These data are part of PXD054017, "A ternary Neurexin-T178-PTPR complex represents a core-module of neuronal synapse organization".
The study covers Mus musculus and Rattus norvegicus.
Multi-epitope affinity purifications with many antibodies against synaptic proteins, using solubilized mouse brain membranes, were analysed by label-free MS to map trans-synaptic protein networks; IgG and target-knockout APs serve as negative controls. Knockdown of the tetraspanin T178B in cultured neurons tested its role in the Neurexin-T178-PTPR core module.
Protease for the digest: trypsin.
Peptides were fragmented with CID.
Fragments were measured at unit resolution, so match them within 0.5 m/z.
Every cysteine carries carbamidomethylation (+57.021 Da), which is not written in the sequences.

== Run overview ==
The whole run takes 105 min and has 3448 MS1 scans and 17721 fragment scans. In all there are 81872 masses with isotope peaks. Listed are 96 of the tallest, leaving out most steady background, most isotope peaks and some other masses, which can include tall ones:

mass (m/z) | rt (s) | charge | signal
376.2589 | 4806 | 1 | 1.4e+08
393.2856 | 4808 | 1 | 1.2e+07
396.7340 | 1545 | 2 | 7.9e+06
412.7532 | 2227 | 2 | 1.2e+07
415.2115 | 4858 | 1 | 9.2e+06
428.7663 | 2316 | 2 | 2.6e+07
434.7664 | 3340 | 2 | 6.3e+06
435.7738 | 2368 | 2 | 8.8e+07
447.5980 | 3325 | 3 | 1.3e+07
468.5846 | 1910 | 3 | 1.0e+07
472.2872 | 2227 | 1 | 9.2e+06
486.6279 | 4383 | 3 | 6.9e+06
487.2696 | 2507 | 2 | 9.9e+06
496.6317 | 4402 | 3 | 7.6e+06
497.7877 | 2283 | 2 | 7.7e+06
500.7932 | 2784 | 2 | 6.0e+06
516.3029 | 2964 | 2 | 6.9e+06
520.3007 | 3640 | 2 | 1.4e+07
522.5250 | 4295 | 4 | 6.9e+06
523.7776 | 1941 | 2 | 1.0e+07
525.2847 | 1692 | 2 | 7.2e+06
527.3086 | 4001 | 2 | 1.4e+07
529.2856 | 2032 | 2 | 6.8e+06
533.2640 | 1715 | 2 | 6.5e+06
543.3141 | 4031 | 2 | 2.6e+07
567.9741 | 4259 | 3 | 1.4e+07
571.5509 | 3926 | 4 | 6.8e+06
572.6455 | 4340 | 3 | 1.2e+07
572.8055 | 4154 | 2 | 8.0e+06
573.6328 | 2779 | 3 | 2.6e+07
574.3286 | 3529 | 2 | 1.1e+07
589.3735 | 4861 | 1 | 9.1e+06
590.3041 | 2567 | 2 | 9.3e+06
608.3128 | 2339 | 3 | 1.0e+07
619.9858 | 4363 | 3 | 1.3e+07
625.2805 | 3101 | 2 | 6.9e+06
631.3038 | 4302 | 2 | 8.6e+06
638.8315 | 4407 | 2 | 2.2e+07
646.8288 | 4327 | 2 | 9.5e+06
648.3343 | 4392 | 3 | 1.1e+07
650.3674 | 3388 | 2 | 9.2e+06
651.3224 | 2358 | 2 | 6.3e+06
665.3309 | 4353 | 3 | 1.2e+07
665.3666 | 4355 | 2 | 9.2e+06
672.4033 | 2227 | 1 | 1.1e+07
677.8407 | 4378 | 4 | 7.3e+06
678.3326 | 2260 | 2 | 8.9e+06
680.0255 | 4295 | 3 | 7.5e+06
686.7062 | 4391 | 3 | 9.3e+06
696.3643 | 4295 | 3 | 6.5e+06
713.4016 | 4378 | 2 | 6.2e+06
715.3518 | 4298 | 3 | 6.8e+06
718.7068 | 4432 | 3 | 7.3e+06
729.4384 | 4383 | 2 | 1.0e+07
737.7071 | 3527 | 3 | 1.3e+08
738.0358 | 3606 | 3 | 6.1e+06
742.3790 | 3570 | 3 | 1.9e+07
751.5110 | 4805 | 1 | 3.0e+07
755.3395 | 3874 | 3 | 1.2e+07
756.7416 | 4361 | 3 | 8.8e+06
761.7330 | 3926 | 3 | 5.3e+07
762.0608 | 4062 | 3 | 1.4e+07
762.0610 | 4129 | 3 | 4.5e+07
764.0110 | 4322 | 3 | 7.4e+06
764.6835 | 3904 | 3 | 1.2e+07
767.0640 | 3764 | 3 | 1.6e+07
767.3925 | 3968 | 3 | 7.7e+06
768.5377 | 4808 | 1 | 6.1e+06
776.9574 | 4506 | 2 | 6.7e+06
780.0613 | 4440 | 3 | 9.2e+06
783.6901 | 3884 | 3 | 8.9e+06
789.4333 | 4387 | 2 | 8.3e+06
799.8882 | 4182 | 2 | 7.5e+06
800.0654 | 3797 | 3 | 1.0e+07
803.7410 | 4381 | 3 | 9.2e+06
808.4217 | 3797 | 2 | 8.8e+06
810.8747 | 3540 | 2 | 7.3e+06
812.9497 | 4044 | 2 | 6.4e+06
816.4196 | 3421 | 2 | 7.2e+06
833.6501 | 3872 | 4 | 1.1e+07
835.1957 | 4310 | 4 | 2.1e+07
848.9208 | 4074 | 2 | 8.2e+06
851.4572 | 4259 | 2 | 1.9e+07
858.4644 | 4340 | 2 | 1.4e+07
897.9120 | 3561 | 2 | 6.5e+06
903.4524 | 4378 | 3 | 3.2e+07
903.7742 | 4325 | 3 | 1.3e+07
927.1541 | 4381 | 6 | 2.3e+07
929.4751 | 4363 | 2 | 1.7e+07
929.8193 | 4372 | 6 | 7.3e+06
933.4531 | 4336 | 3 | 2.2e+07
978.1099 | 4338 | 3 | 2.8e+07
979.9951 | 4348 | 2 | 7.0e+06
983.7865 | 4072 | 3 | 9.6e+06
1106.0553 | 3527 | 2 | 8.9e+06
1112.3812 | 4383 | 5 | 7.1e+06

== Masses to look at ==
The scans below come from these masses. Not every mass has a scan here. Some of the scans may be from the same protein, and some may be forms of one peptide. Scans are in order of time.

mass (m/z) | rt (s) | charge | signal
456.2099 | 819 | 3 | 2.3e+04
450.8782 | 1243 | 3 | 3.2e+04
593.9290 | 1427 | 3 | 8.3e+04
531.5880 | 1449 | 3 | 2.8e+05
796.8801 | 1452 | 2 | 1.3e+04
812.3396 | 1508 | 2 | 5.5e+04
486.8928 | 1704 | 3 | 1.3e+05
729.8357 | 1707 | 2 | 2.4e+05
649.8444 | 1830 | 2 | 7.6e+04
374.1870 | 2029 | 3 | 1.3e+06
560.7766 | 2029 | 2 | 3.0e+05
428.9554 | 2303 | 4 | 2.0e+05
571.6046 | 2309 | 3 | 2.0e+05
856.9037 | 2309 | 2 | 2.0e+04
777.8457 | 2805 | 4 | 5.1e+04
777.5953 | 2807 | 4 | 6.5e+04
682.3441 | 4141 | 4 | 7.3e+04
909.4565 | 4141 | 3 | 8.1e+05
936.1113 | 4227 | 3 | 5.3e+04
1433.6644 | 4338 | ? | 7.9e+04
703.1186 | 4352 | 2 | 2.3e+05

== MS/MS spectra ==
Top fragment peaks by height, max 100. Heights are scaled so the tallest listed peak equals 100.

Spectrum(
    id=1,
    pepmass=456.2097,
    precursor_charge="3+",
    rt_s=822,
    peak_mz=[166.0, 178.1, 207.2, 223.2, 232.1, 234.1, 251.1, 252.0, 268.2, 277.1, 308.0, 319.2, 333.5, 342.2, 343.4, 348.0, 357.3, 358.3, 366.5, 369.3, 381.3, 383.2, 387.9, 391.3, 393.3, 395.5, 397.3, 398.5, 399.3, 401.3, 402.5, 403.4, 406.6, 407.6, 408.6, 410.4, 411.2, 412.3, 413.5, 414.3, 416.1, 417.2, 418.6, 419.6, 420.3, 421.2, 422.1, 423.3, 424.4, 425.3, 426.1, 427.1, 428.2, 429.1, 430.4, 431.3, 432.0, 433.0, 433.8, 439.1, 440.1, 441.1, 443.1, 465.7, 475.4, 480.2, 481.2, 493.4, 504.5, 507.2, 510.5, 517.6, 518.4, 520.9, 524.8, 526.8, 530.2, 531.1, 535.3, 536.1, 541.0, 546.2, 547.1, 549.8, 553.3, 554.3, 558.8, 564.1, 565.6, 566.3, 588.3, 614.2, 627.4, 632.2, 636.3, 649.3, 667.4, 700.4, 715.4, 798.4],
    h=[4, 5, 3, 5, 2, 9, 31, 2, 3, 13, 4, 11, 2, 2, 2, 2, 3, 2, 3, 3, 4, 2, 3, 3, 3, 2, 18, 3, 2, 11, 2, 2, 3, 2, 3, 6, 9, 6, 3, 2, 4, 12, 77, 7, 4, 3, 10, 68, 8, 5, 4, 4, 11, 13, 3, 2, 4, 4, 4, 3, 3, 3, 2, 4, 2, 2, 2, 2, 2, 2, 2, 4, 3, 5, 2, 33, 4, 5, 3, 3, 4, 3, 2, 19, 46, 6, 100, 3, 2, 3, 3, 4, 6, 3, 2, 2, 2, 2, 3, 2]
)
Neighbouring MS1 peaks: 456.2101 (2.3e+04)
Leading candidate: LHGEETM(+15.99)PHSGR (99%)
Marked peaks: 232.1 -> y2, 234.1 -> y6(3+) or b2-NH3, 251.1 -> b2, 277.1 -> y5(2+), 319.2 -> y3, 401.3 -> y7(2+), 418.6 -> y11(3+), 549.8 -> y10-H2O(2+), 553.3 -> y5, 554.3 -> y5+i, 558.8 -> y10(2+), 667.4 -> b6, 700.4 -> y6

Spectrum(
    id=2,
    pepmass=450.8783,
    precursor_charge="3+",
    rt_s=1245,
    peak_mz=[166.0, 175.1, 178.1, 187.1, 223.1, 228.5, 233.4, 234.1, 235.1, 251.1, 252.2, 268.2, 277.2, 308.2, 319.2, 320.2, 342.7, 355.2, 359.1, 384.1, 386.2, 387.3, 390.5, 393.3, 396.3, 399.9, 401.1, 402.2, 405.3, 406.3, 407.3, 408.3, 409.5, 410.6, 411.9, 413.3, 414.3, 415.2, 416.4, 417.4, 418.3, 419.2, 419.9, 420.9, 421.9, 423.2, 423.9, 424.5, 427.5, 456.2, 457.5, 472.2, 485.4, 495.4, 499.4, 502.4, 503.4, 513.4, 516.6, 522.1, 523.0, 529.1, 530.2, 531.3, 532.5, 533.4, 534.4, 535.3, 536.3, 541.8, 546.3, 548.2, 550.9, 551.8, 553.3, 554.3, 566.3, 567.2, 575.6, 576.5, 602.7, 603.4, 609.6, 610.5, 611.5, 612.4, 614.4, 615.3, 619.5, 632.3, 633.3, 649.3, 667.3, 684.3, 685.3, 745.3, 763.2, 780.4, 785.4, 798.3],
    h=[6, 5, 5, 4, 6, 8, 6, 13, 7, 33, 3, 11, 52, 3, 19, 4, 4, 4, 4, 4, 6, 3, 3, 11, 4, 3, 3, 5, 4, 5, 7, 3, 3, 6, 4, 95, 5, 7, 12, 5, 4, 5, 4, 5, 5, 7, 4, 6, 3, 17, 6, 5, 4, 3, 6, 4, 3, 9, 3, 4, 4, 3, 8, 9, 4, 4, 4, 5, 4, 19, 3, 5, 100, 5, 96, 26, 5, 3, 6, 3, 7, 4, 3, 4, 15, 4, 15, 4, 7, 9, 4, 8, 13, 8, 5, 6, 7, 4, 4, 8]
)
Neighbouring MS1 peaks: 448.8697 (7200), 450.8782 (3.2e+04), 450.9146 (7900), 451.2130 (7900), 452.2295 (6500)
Against scan 1, this peptide measures about 15.99 Da lighter. The peaks in common include scan 1's b2, b6, y3, y5 and y5(2+). Shifted by that mass, divided by the ion's charge: scan 1's y6 to 684.3, y7(2+) to 393.3, y10(2+) to 550.9, y11(3+) to 413.3.
Leading candidate: LHGEETMPHSGR (99%)
Marked peaks: 175.1 -> y1, 251.1 -> b2, 277.2 -> y5(2+), 308.2 -> b3, 319.2 -> y3, 393.3 -> y7(2+), 413.3 -> y11(3+), 456.2 -> y4, 513.4 -> y9-H2O(2+), 541.8 -> y10-H2O(2+), 550.9 -> y10(2+), 553.3 -> y5, 554.3 -> y5+i, 566.3 -> b5, 667.3 -> b6, 684.3 -> y6, 685.3 -> y6+i, 785.4 -> y7, 798.3 -> b7

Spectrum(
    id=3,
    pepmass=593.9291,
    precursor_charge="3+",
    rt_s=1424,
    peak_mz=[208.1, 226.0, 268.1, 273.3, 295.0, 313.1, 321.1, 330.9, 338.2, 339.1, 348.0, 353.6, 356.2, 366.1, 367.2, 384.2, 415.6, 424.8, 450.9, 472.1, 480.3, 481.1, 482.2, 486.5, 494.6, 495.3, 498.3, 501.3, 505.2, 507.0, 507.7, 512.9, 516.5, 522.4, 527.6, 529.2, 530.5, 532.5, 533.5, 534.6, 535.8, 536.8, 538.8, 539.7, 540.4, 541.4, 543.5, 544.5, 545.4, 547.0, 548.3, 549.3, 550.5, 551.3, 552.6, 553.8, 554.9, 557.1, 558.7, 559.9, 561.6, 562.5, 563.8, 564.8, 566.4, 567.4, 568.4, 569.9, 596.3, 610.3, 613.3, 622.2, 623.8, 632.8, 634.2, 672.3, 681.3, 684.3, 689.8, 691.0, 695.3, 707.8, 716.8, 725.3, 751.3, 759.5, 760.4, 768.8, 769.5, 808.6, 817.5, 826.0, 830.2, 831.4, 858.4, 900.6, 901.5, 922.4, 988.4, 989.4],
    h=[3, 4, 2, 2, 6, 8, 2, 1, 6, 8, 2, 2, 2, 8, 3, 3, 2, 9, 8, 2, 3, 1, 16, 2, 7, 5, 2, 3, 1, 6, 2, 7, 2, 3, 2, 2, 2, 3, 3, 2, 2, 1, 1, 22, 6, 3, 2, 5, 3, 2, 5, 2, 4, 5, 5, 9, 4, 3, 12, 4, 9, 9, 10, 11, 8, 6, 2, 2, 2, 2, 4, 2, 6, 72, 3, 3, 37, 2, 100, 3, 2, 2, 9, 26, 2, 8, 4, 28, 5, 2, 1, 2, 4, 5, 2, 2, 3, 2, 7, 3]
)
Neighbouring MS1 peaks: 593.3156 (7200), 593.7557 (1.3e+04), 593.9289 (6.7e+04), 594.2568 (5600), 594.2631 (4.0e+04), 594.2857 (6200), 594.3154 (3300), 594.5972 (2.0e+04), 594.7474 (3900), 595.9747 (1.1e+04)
Leading candidate: ENSANDADDSTDTIRR (99%)
Marked peaks: 424.8 -> y7(2+), 482.2 -> y8(2+), 539.7 -> y9(2+), 632.8 -> y11(2+), 681.3 -> y12-H2O(2+) or y12-NH3(2+), 689.8 -> y12(2+), 725.3 -> y13(2+) or b14(2+), 768.8 -> y14(2+)

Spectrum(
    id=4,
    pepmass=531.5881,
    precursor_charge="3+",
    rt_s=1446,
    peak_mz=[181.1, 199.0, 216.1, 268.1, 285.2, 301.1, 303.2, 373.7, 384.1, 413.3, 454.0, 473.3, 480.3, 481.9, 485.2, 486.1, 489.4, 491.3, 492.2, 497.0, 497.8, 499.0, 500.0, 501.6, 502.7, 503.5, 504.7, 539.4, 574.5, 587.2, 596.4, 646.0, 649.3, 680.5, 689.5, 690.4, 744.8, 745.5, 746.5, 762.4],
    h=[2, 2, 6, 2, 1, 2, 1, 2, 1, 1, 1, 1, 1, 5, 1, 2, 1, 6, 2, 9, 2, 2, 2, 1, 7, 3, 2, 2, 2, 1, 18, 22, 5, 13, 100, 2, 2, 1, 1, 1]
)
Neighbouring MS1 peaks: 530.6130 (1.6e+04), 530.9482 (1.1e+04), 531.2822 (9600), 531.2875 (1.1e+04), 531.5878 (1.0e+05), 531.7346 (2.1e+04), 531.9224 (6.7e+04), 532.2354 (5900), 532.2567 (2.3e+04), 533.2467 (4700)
Leading candidate: SQSVNDSEGDTGKLR (99%)
Marked peaks: 216.1 -> b2, 481.9 -> y9(2+), 502.7 -> y14(3+), 539.4 -> y10(2+), 596.4 -> y11(2+), 646.0 -> y12(2+), 680.5 -> y13-H2O(2+), 689.5 -> y6, 690.4 -> y6+i

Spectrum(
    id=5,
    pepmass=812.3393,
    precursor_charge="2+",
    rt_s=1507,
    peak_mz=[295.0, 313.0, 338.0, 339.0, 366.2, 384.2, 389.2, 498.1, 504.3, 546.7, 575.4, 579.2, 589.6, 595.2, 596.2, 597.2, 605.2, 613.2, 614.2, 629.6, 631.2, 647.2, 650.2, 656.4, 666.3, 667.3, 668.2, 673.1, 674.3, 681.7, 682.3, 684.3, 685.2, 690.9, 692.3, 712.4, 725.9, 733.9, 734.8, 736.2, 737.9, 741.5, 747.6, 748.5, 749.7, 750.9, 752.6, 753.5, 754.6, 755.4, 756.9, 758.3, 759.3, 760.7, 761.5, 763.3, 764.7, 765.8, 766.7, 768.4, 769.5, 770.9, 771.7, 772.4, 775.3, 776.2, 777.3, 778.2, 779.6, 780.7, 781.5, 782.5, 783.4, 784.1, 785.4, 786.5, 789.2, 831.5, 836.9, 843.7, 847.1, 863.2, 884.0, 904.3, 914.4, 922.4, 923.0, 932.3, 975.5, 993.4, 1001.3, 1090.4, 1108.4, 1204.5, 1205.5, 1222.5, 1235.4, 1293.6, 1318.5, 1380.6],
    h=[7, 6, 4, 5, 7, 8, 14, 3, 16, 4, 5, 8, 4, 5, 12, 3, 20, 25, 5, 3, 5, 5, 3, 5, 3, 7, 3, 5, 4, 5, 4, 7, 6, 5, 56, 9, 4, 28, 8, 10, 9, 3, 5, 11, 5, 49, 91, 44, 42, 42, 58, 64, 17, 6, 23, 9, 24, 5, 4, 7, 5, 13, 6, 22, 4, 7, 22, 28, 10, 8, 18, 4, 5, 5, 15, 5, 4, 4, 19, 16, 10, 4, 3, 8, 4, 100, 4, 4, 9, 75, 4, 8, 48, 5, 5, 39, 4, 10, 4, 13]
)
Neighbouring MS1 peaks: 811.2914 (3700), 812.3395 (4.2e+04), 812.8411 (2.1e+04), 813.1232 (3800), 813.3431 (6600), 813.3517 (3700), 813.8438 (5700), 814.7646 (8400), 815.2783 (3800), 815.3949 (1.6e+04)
Leading candidate: ENSANDADDSTDTIR (99%)
Marked peaks: 313.0 -> b3-H2O, 384.2 -> b4-H2O, 389.2 -> y3, 498.1 -> b5-H2O, 504.3 -> y4, 605.2 -> y5, 613.2 -> b6-H2O, 631.2 -> b6, 647.2 -> y12(2+), 684.3 -> b7-H2O, 690.9 -> y13(2+), 692.3 -> y6, 904.3 -> y8-H2O or a9, 922.4 -> y8, 932.3 -> b9, 975.5 -> y9-H2O, 993.4 -> y9, 1001.3 -> b10-H2O, 1090.4 -> y10-H2O, 1108.4 -> y10, 1204.5 -> y11-H2O, 1205.5 -> y11-NH3, 1222.5 -> y11, 1235.4 -> b12, 1293.6 -> y12, 1318.5 -> b13-H2O, 1380.6 -> y13

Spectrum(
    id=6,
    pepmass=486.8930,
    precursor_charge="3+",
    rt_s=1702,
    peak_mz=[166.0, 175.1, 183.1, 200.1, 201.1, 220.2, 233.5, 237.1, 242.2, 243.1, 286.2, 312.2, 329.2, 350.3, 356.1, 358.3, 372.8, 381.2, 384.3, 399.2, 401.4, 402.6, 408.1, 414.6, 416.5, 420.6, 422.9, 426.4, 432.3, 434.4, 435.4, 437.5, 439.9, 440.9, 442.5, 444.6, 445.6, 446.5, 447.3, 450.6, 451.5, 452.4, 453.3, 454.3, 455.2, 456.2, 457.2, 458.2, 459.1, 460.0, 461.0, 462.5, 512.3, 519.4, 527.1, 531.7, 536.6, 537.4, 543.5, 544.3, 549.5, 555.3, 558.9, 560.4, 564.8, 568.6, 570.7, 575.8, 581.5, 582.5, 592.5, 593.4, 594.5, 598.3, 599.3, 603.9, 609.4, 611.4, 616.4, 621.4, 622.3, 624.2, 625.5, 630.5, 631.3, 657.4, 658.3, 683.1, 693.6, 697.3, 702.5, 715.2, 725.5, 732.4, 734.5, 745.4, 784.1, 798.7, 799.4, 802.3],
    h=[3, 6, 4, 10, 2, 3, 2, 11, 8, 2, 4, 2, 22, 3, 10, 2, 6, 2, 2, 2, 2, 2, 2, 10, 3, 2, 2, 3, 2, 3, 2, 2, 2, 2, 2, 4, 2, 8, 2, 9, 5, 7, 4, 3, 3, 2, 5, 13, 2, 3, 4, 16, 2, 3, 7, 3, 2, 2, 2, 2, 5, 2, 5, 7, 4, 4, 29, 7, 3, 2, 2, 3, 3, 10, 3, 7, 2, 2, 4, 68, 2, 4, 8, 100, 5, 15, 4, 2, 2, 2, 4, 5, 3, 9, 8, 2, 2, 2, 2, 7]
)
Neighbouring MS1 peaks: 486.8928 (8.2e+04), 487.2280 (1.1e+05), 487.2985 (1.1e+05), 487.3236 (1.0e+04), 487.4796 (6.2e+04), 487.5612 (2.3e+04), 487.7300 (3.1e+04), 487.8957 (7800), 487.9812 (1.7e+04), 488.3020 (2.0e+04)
Leading candidate: AQPEECSPSGLQR (99%)
Marked peaks: 175.1 -> y1, 200.1 -> b2, 237.1 -> y4(2+), 329.2 -> y6(2+), 450.6 -> b8(2+), 560.4 -> y5, 621.4 -> y11-H2O(2+), 630.5 -> y11(2+), 657.4 -> y6, 658.3 -> y6+i, 715.2 -> b6, 802.3 -> b7

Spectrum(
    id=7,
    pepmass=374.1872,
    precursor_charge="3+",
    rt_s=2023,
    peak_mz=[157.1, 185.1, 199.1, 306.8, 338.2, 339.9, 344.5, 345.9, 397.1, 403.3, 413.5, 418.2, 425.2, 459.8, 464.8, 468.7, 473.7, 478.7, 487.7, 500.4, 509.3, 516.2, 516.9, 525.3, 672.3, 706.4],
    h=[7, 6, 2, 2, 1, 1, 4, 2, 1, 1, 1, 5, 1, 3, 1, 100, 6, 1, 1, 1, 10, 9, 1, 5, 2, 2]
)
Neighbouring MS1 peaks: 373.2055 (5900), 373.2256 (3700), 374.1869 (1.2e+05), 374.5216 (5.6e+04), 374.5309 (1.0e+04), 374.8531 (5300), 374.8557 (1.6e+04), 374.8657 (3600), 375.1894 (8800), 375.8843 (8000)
Leading candidate: ALTYCDLHK (99%)
Marked peaks: 157.1 -> a2, 185.1 -> b2, 199.1 -> y3(2+), 418.2 -> y6(2+), 459.8 -> y7-H2O(2+), 468.7 -> y7(2+), 516.2 -> y8-H2O(2+), 525.3 -> y8(2+)

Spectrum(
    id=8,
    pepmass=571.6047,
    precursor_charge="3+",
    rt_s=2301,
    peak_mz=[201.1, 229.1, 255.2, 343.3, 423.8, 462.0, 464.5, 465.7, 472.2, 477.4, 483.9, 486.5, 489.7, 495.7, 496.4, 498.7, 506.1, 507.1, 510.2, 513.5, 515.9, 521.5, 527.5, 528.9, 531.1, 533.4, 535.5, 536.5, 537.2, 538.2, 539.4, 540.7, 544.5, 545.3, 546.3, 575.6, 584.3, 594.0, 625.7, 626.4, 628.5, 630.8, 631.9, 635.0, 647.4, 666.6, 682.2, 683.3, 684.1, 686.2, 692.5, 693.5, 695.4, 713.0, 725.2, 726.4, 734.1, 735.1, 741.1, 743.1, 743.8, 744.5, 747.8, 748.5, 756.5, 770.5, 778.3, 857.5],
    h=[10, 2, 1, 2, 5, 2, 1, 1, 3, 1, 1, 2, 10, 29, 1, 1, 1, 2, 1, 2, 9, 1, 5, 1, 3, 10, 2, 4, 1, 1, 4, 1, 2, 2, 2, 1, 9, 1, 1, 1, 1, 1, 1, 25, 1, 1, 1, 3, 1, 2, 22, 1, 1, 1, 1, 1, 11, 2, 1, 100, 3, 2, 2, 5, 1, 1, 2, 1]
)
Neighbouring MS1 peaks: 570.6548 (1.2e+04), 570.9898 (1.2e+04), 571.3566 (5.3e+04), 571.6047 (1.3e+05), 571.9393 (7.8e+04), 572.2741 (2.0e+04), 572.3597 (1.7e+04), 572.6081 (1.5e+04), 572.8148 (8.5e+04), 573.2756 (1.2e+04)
Leading candidate: DITDTHSWEREPAR (99%)
Marked peaks: 201.1 -> a2, 423.8 -> y10(3+), 462.0 -> y11(3+), 495.7 -> y12(3+), 515.9 -> y8(2+), 533.4 -> y13(3+), 584.3 -> y9(2+), 635.0 -> y10(2+), 683.3 -> b6, 684.1 -> b6+i, 692.5 -> y11(2+), 734.1 -> y12-H2O(2+) or b12(2+), 743.1 -> y12(2+)

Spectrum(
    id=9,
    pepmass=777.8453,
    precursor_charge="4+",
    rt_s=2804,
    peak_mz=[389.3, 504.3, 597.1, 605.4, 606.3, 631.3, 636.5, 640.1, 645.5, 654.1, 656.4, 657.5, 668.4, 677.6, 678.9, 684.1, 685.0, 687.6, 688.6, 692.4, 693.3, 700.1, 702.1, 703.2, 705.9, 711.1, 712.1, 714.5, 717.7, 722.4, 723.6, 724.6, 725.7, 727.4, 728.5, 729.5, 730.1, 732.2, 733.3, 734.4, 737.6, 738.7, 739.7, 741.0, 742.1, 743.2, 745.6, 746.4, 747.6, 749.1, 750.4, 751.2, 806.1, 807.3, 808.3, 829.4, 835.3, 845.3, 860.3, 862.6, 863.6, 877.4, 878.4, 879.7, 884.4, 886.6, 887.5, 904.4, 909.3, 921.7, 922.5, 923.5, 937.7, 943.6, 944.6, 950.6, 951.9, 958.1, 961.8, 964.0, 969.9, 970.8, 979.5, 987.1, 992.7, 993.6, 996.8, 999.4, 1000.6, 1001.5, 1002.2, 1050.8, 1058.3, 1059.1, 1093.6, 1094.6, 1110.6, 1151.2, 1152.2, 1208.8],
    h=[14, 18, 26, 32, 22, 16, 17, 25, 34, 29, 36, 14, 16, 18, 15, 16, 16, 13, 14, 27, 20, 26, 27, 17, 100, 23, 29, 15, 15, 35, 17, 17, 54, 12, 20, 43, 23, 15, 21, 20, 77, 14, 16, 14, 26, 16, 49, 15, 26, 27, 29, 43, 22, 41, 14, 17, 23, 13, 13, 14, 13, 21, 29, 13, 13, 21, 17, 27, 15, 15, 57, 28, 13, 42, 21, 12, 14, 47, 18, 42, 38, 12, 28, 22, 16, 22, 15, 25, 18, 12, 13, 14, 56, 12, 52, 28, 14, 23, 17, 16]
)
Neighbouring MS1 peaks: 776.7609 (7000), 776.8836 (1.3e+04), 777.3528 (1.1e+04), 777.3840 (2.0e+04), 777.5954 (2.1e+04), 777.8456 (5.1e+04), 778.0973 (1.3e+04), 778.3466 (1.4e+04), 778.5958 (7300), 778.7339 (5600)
Leading candidate: LSFESEGEKDFSKENSANDADDSTDTIR isolated at M+1 (98%)
Marked peaks: 389.3 -> y3, 504.3 -> y4, 605.4 -> y5, 692.4 -> y6, 705.9 -> b19(3+), 729.5 -> b20(3+), 750.4 -> b7, 807.3 -> y7 or b14(2+), 922.5 -> y8, 923.5 -> y8+i, 943.6 -> b17(2+), 969.9 -> y26(3+), 993.6 -> y9 or y18(2+), 1000.6 -> b18(2+), 1058.3 -> b19(2+), 1093.6 -> b20(2+), 1151.2 -> b21(2+)

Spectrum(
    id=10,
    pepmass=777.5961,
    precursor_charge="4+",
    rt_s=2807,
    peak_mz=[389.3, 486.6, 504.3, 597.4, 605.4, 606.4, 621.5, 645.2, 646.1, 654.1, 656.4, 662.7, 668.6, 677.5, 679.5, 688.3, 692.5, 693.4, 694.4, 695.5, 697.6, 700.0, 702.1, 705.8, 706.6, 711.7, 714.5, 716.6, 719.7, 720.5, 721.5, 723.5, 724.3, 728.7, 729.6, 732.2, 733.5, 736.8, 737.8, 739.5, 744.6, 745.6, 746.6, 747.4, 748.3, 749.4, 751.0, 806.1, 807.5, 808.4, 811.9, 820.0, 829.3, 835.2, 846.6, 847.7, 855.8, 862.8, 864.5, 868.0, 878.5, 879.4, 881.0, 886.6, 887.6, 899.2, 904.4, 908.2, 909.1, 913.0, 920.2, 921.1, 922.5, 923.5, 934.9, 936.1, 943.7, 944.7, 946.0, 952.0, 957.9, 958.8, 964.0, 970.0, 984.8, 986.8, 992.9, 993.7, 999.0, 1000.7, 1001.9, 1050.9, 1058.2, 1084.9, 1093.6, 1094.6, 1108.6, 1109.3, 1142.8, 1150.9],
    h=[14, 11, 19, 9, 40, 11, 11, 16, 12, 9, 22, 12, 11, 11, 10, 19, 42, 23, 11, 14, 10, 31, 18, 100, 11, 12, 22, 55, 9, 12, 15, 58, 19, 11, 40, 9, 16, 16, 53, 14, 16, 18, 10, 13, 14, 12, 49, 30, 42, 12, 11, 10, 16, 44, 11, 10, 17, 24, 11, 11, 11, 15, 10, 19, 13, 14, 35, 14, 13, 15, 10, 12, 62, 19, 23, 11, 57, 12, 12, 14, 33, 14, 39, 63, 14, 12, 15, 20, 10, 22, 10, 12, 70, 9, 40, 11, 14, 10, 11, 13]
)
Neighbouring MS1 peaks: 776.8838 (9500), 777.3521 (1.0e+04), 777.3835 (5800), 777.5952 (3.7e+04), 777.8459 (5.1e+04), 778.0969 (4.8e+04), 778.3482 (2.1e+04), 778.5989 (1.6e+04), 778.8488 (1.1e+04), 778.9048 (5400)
Against scan 5, the neutral mass is about 1483.69 Da heavier. The peaks in common include that scan's y3, y5, y6, y8 and y10.
Leading candidate: LSFESEGEKDFSKENSANDADDSTDTIR (99%)
Marked peaks: 389.3 -> y3, 605.4 -> y5, 606.4 -> y5+i, 692.5 -> y6, 705.8 -> b19(3+), 729.6 -> b20(3+), 806.1 -> y22(3+) or b22(3+), 807.5 -> y7, 808.4 -> y7+i, 835.2 -> b23(3+), 864.5 -> b15(2+), 879.4 -> b8, 908.2 -> b16(2+), 920.2 -> y17(2+), 922.5 -> y8, 923.5 -> y8+i, 943.7 -> b17(2+), 970.0 -> y26(3+), 993.7 -> y18(2+) or y9, 1000.7 -> b18(2+), 1058.2 -> b19(2+), 1093.6 -> b20(2+), 1108.6 -> y10

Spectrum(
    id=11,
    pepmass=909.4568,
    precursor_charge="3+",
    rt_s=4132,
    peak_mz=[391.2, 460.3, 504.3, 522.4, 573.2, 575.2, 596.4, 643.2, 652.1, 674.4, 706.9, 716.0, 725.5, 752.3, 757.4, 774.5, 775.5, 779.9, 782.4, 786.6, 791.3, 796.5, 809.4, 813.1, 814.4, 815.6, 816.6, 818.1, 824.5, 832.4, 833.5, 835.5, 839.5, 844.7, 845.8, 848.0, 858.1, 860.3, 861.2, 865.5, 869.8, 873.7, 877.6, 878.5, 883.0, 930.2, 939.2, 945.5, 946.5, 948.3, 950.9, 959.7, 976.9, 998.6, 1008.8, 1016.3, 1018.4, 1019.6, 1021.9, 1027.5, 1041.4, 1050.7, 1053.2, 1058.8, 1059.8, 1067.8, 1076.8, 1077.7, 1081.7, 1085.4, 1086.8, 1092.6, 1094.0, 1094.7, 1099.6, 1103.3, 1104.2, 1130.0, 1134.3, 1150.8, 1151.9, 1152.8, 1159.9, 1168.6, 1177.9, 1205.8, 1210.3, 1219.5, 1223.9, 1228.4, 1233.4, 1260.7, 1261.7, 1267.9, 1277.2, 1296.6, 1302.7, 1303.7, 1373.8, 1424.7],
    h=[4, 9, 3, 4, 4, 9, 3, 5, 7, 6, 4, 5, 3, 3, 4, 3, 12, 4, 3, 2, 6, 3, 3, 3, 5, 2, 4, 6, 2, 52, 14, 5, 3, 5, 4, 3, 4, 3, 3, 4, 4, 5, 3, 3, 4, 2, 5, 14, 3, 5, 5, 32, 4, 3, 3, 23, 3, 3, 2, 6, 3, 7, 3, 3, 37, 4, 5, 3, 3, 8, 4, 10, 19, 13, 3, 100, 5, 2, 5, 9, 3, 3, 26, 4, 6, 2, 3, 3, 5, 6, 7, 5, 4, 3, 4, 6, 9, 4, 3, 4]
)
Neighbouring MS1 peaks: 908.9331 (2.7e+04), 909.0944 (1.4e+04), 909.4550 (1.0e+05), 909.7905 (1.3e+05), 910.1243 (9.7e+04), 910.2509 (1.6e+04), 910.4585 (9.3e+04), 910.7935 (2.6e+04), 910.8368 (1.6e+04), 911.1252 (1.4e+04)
Leading candidate: SSSFISSIDDEQKPLFLGTVDSTPR (99%)
Marked peaks: 391.2 -> b4-H2O, 460.3 -> y4, 504.3 -> b5-H2O, 522.4 -> b5, 575.2 -> y5, 674.4 -> y6, 757.4 -> y7-H2O, 775.5 -> y7, 779.9 -> y14(2+), 809.4 -> b8, 814.4 -> y8-H2O, 815.6 -> y8-H2O+i, 832.4 -> y8, 833.5 -> y8+i, 945.5 -> y9, 946.5 -> y9+i, 959.7 -> y17(2+), 1016.3 -> y18(2+), 1059.8 -> y19(2+), 1092.6 -> y10, 1103.3 -> y20(2+), 1150.8 -> y21-H2O(2+), 1159.9 -> y21(2+), 1296.6 -> b12, 1302.7 -> y12, 1303.7 -> y12+i, 1424.7 -> b13

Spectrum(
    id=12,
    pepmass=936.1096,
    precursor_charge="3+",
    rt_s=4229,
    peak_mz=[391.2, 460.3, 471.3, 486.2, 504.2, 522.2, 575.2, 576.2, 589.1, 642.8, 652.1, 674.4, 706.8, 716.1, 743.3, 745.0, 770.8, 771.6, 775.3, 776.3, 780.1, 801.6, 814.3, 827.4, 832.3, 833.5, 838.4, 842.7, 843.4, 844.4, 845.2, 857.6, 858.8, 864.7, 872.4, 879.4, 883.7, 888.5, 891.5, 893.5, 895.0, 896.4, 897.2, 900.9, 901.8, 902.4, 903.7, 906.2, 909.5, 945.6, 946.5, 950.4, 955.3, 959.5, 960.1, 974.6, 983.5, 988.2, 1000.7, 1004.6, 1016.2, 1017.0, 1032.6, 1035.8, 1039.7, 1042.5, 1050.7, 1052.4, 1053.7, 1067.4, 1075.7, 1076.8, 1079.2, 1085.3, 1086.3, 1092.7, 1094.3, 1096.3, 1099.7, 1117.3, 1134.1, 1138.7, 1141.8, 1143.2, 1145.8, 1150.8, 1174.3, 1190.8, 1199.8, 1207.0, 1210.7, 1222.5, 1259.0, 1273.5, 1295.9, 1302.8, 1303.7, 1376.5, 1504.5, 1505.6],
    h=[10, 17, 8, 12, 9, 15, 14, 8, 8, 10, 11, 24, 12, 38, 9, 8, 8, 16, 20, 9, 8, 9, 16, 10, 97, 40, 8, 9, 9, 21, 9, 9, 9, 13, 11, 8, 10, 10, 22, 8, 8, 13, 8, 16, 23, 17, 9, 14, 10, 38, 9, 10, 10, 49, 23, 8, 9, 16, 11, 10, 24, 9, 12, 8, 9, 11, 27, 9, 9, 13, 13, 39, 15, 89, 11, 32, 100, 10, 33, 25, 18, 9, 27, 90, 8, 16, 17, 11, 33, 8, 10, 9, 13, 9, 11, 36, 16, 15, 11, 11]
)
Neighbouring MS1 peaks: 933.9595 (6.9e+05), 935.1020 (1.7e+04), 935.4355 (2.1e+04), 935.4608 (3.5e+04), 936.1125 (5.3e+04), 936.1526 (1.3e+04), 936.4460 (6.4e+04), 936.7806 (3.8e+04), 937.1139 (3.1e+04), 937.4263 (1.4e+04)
Against scan 11, this peptide measures about 79.96 Da heavier. Shared peaks include scan 11's y7, y8, y9, y10, y12, y14(2+), y17(2+) and y18(2+). Shifted by that mass, divided by the ion's charge: that scan's b12 to 1376.5, y19(2+) to 1099.7, y20(2+) to 1143.2, y21(2+) to 1199.8.
Leading candidate: SSSFISS(+79.97)IDDEQKPLFLGTVDSTPR (90%); or SSSFIS(+79.97)SIDDEQKPLFLGTVDSTPR (10%)
Marked peaks, taking the likeliest candidate: 391.2 -> b4-H2O, 460.3 -> y4, 504.2 -> b5-H2O, 522.2 -> b5, 575.2 -> y5, 652.1 -> y12(2+), 674.4 -> y6, 716.1 -> y13(2+), 770.8 -> y14-H2O(2+), 775.3 -> y7, 780.1 -> y14(2+), 801.6 -> b14(2+), 832.3 -> y8, 833.5 -> y8+i, 844.4 -> y15(2+), 903.7 -> parent-H3PO4(3+), 945.6 -> y9, 946.5 -> y9+i, 959.5 -> y17(2+), 988.2 -> b17(2+), 1004.6 -> b9, 1016.2 -> y18(2+), 1092.7 -> y10, 1094.3 -> y20-H3PO4(2+), 1099.7 -> y19(2+), 1143.2 -> y20(2+), 1174.3 -> b21(2+), 1199.8 -> y21(2+), 1273.5 -> y22(2+), 1302.8 -> y12, 1303.7 -> y12+i, 1376.5 -> b12

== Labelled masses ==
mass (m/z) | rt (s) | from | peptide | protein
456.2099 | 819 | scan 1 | LHGEETM(+15.99)PHSGR | Kcnh7
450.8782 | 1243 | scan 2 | LHGEETMPHSGR | Kcnh7
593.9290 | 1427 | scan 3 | ENSANDADDSTDTIRR | Kcnh7
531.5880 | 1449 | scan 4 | SQSVNDSEGDTGKLR | Kcnh7
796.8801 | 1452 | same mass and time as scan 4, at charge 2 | SQSVNDSEGDTGKLR | Kcnh7
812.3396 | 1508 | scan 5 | ENSANDADDSTDTIR | Kcnh7
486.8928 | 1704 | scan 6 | AQPEECSPSGLQR | Kcnh7
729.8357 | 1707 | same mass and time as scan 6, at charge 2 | AQPEECSPSGLQR | Kcnh7
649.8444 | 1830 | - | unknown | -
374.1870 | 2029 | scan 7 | ALTYCDLHK | Kcnh7 (or a close relative)
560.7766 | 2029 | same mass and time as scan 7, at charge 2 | ALTYCDLHK | Kcnh7 (or a close relative)
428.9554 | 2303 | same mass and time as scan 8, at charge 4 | DITDTHSWEREPAR | Kcnh7
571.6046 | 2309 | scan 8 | DITDTHSWEREPAR | Kcnh7
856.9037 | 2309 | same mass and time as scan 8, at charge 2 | DITDTHSWEREPAR | Kcnh7
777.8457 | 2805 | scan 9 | LSFESEGEKDFSKENSANDADDSTDTIR isolated at M+1 | Kcnh7
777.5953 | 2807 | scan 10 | LSFESEGEKDFSKENSANDADDSTDTIR | Kcnh7
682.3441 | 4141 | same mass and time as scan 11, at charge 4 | SSSFISSIDDEQKPLFLGTVDSTPR | Kcnh7
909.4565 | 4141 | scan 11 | SSSFISSIDDEQKPLFLGTVDSTPR | Kcnh7
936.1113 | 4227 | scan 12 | SSSFISS(+79.97)IDDEQKPLFLGTVDSTPR (site uncertain) | Kcnh7
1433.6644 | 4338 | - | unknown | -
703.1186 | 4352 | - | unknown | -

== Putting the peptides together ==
- Scans 1, 2, 3, 4, 5, 6, 7, 8, 9, 10, 11 and 12: 9 peptides of Voltage-gated inwardly rectifying potassium channel KCNH7 (Kcnh7, Q9ER47). These scans cover residues 827-835, 872-886, 890-918, 933-957, 964-975 and 987-1013 of its 1195 residues. 1 of the peptides could also come from a close relative.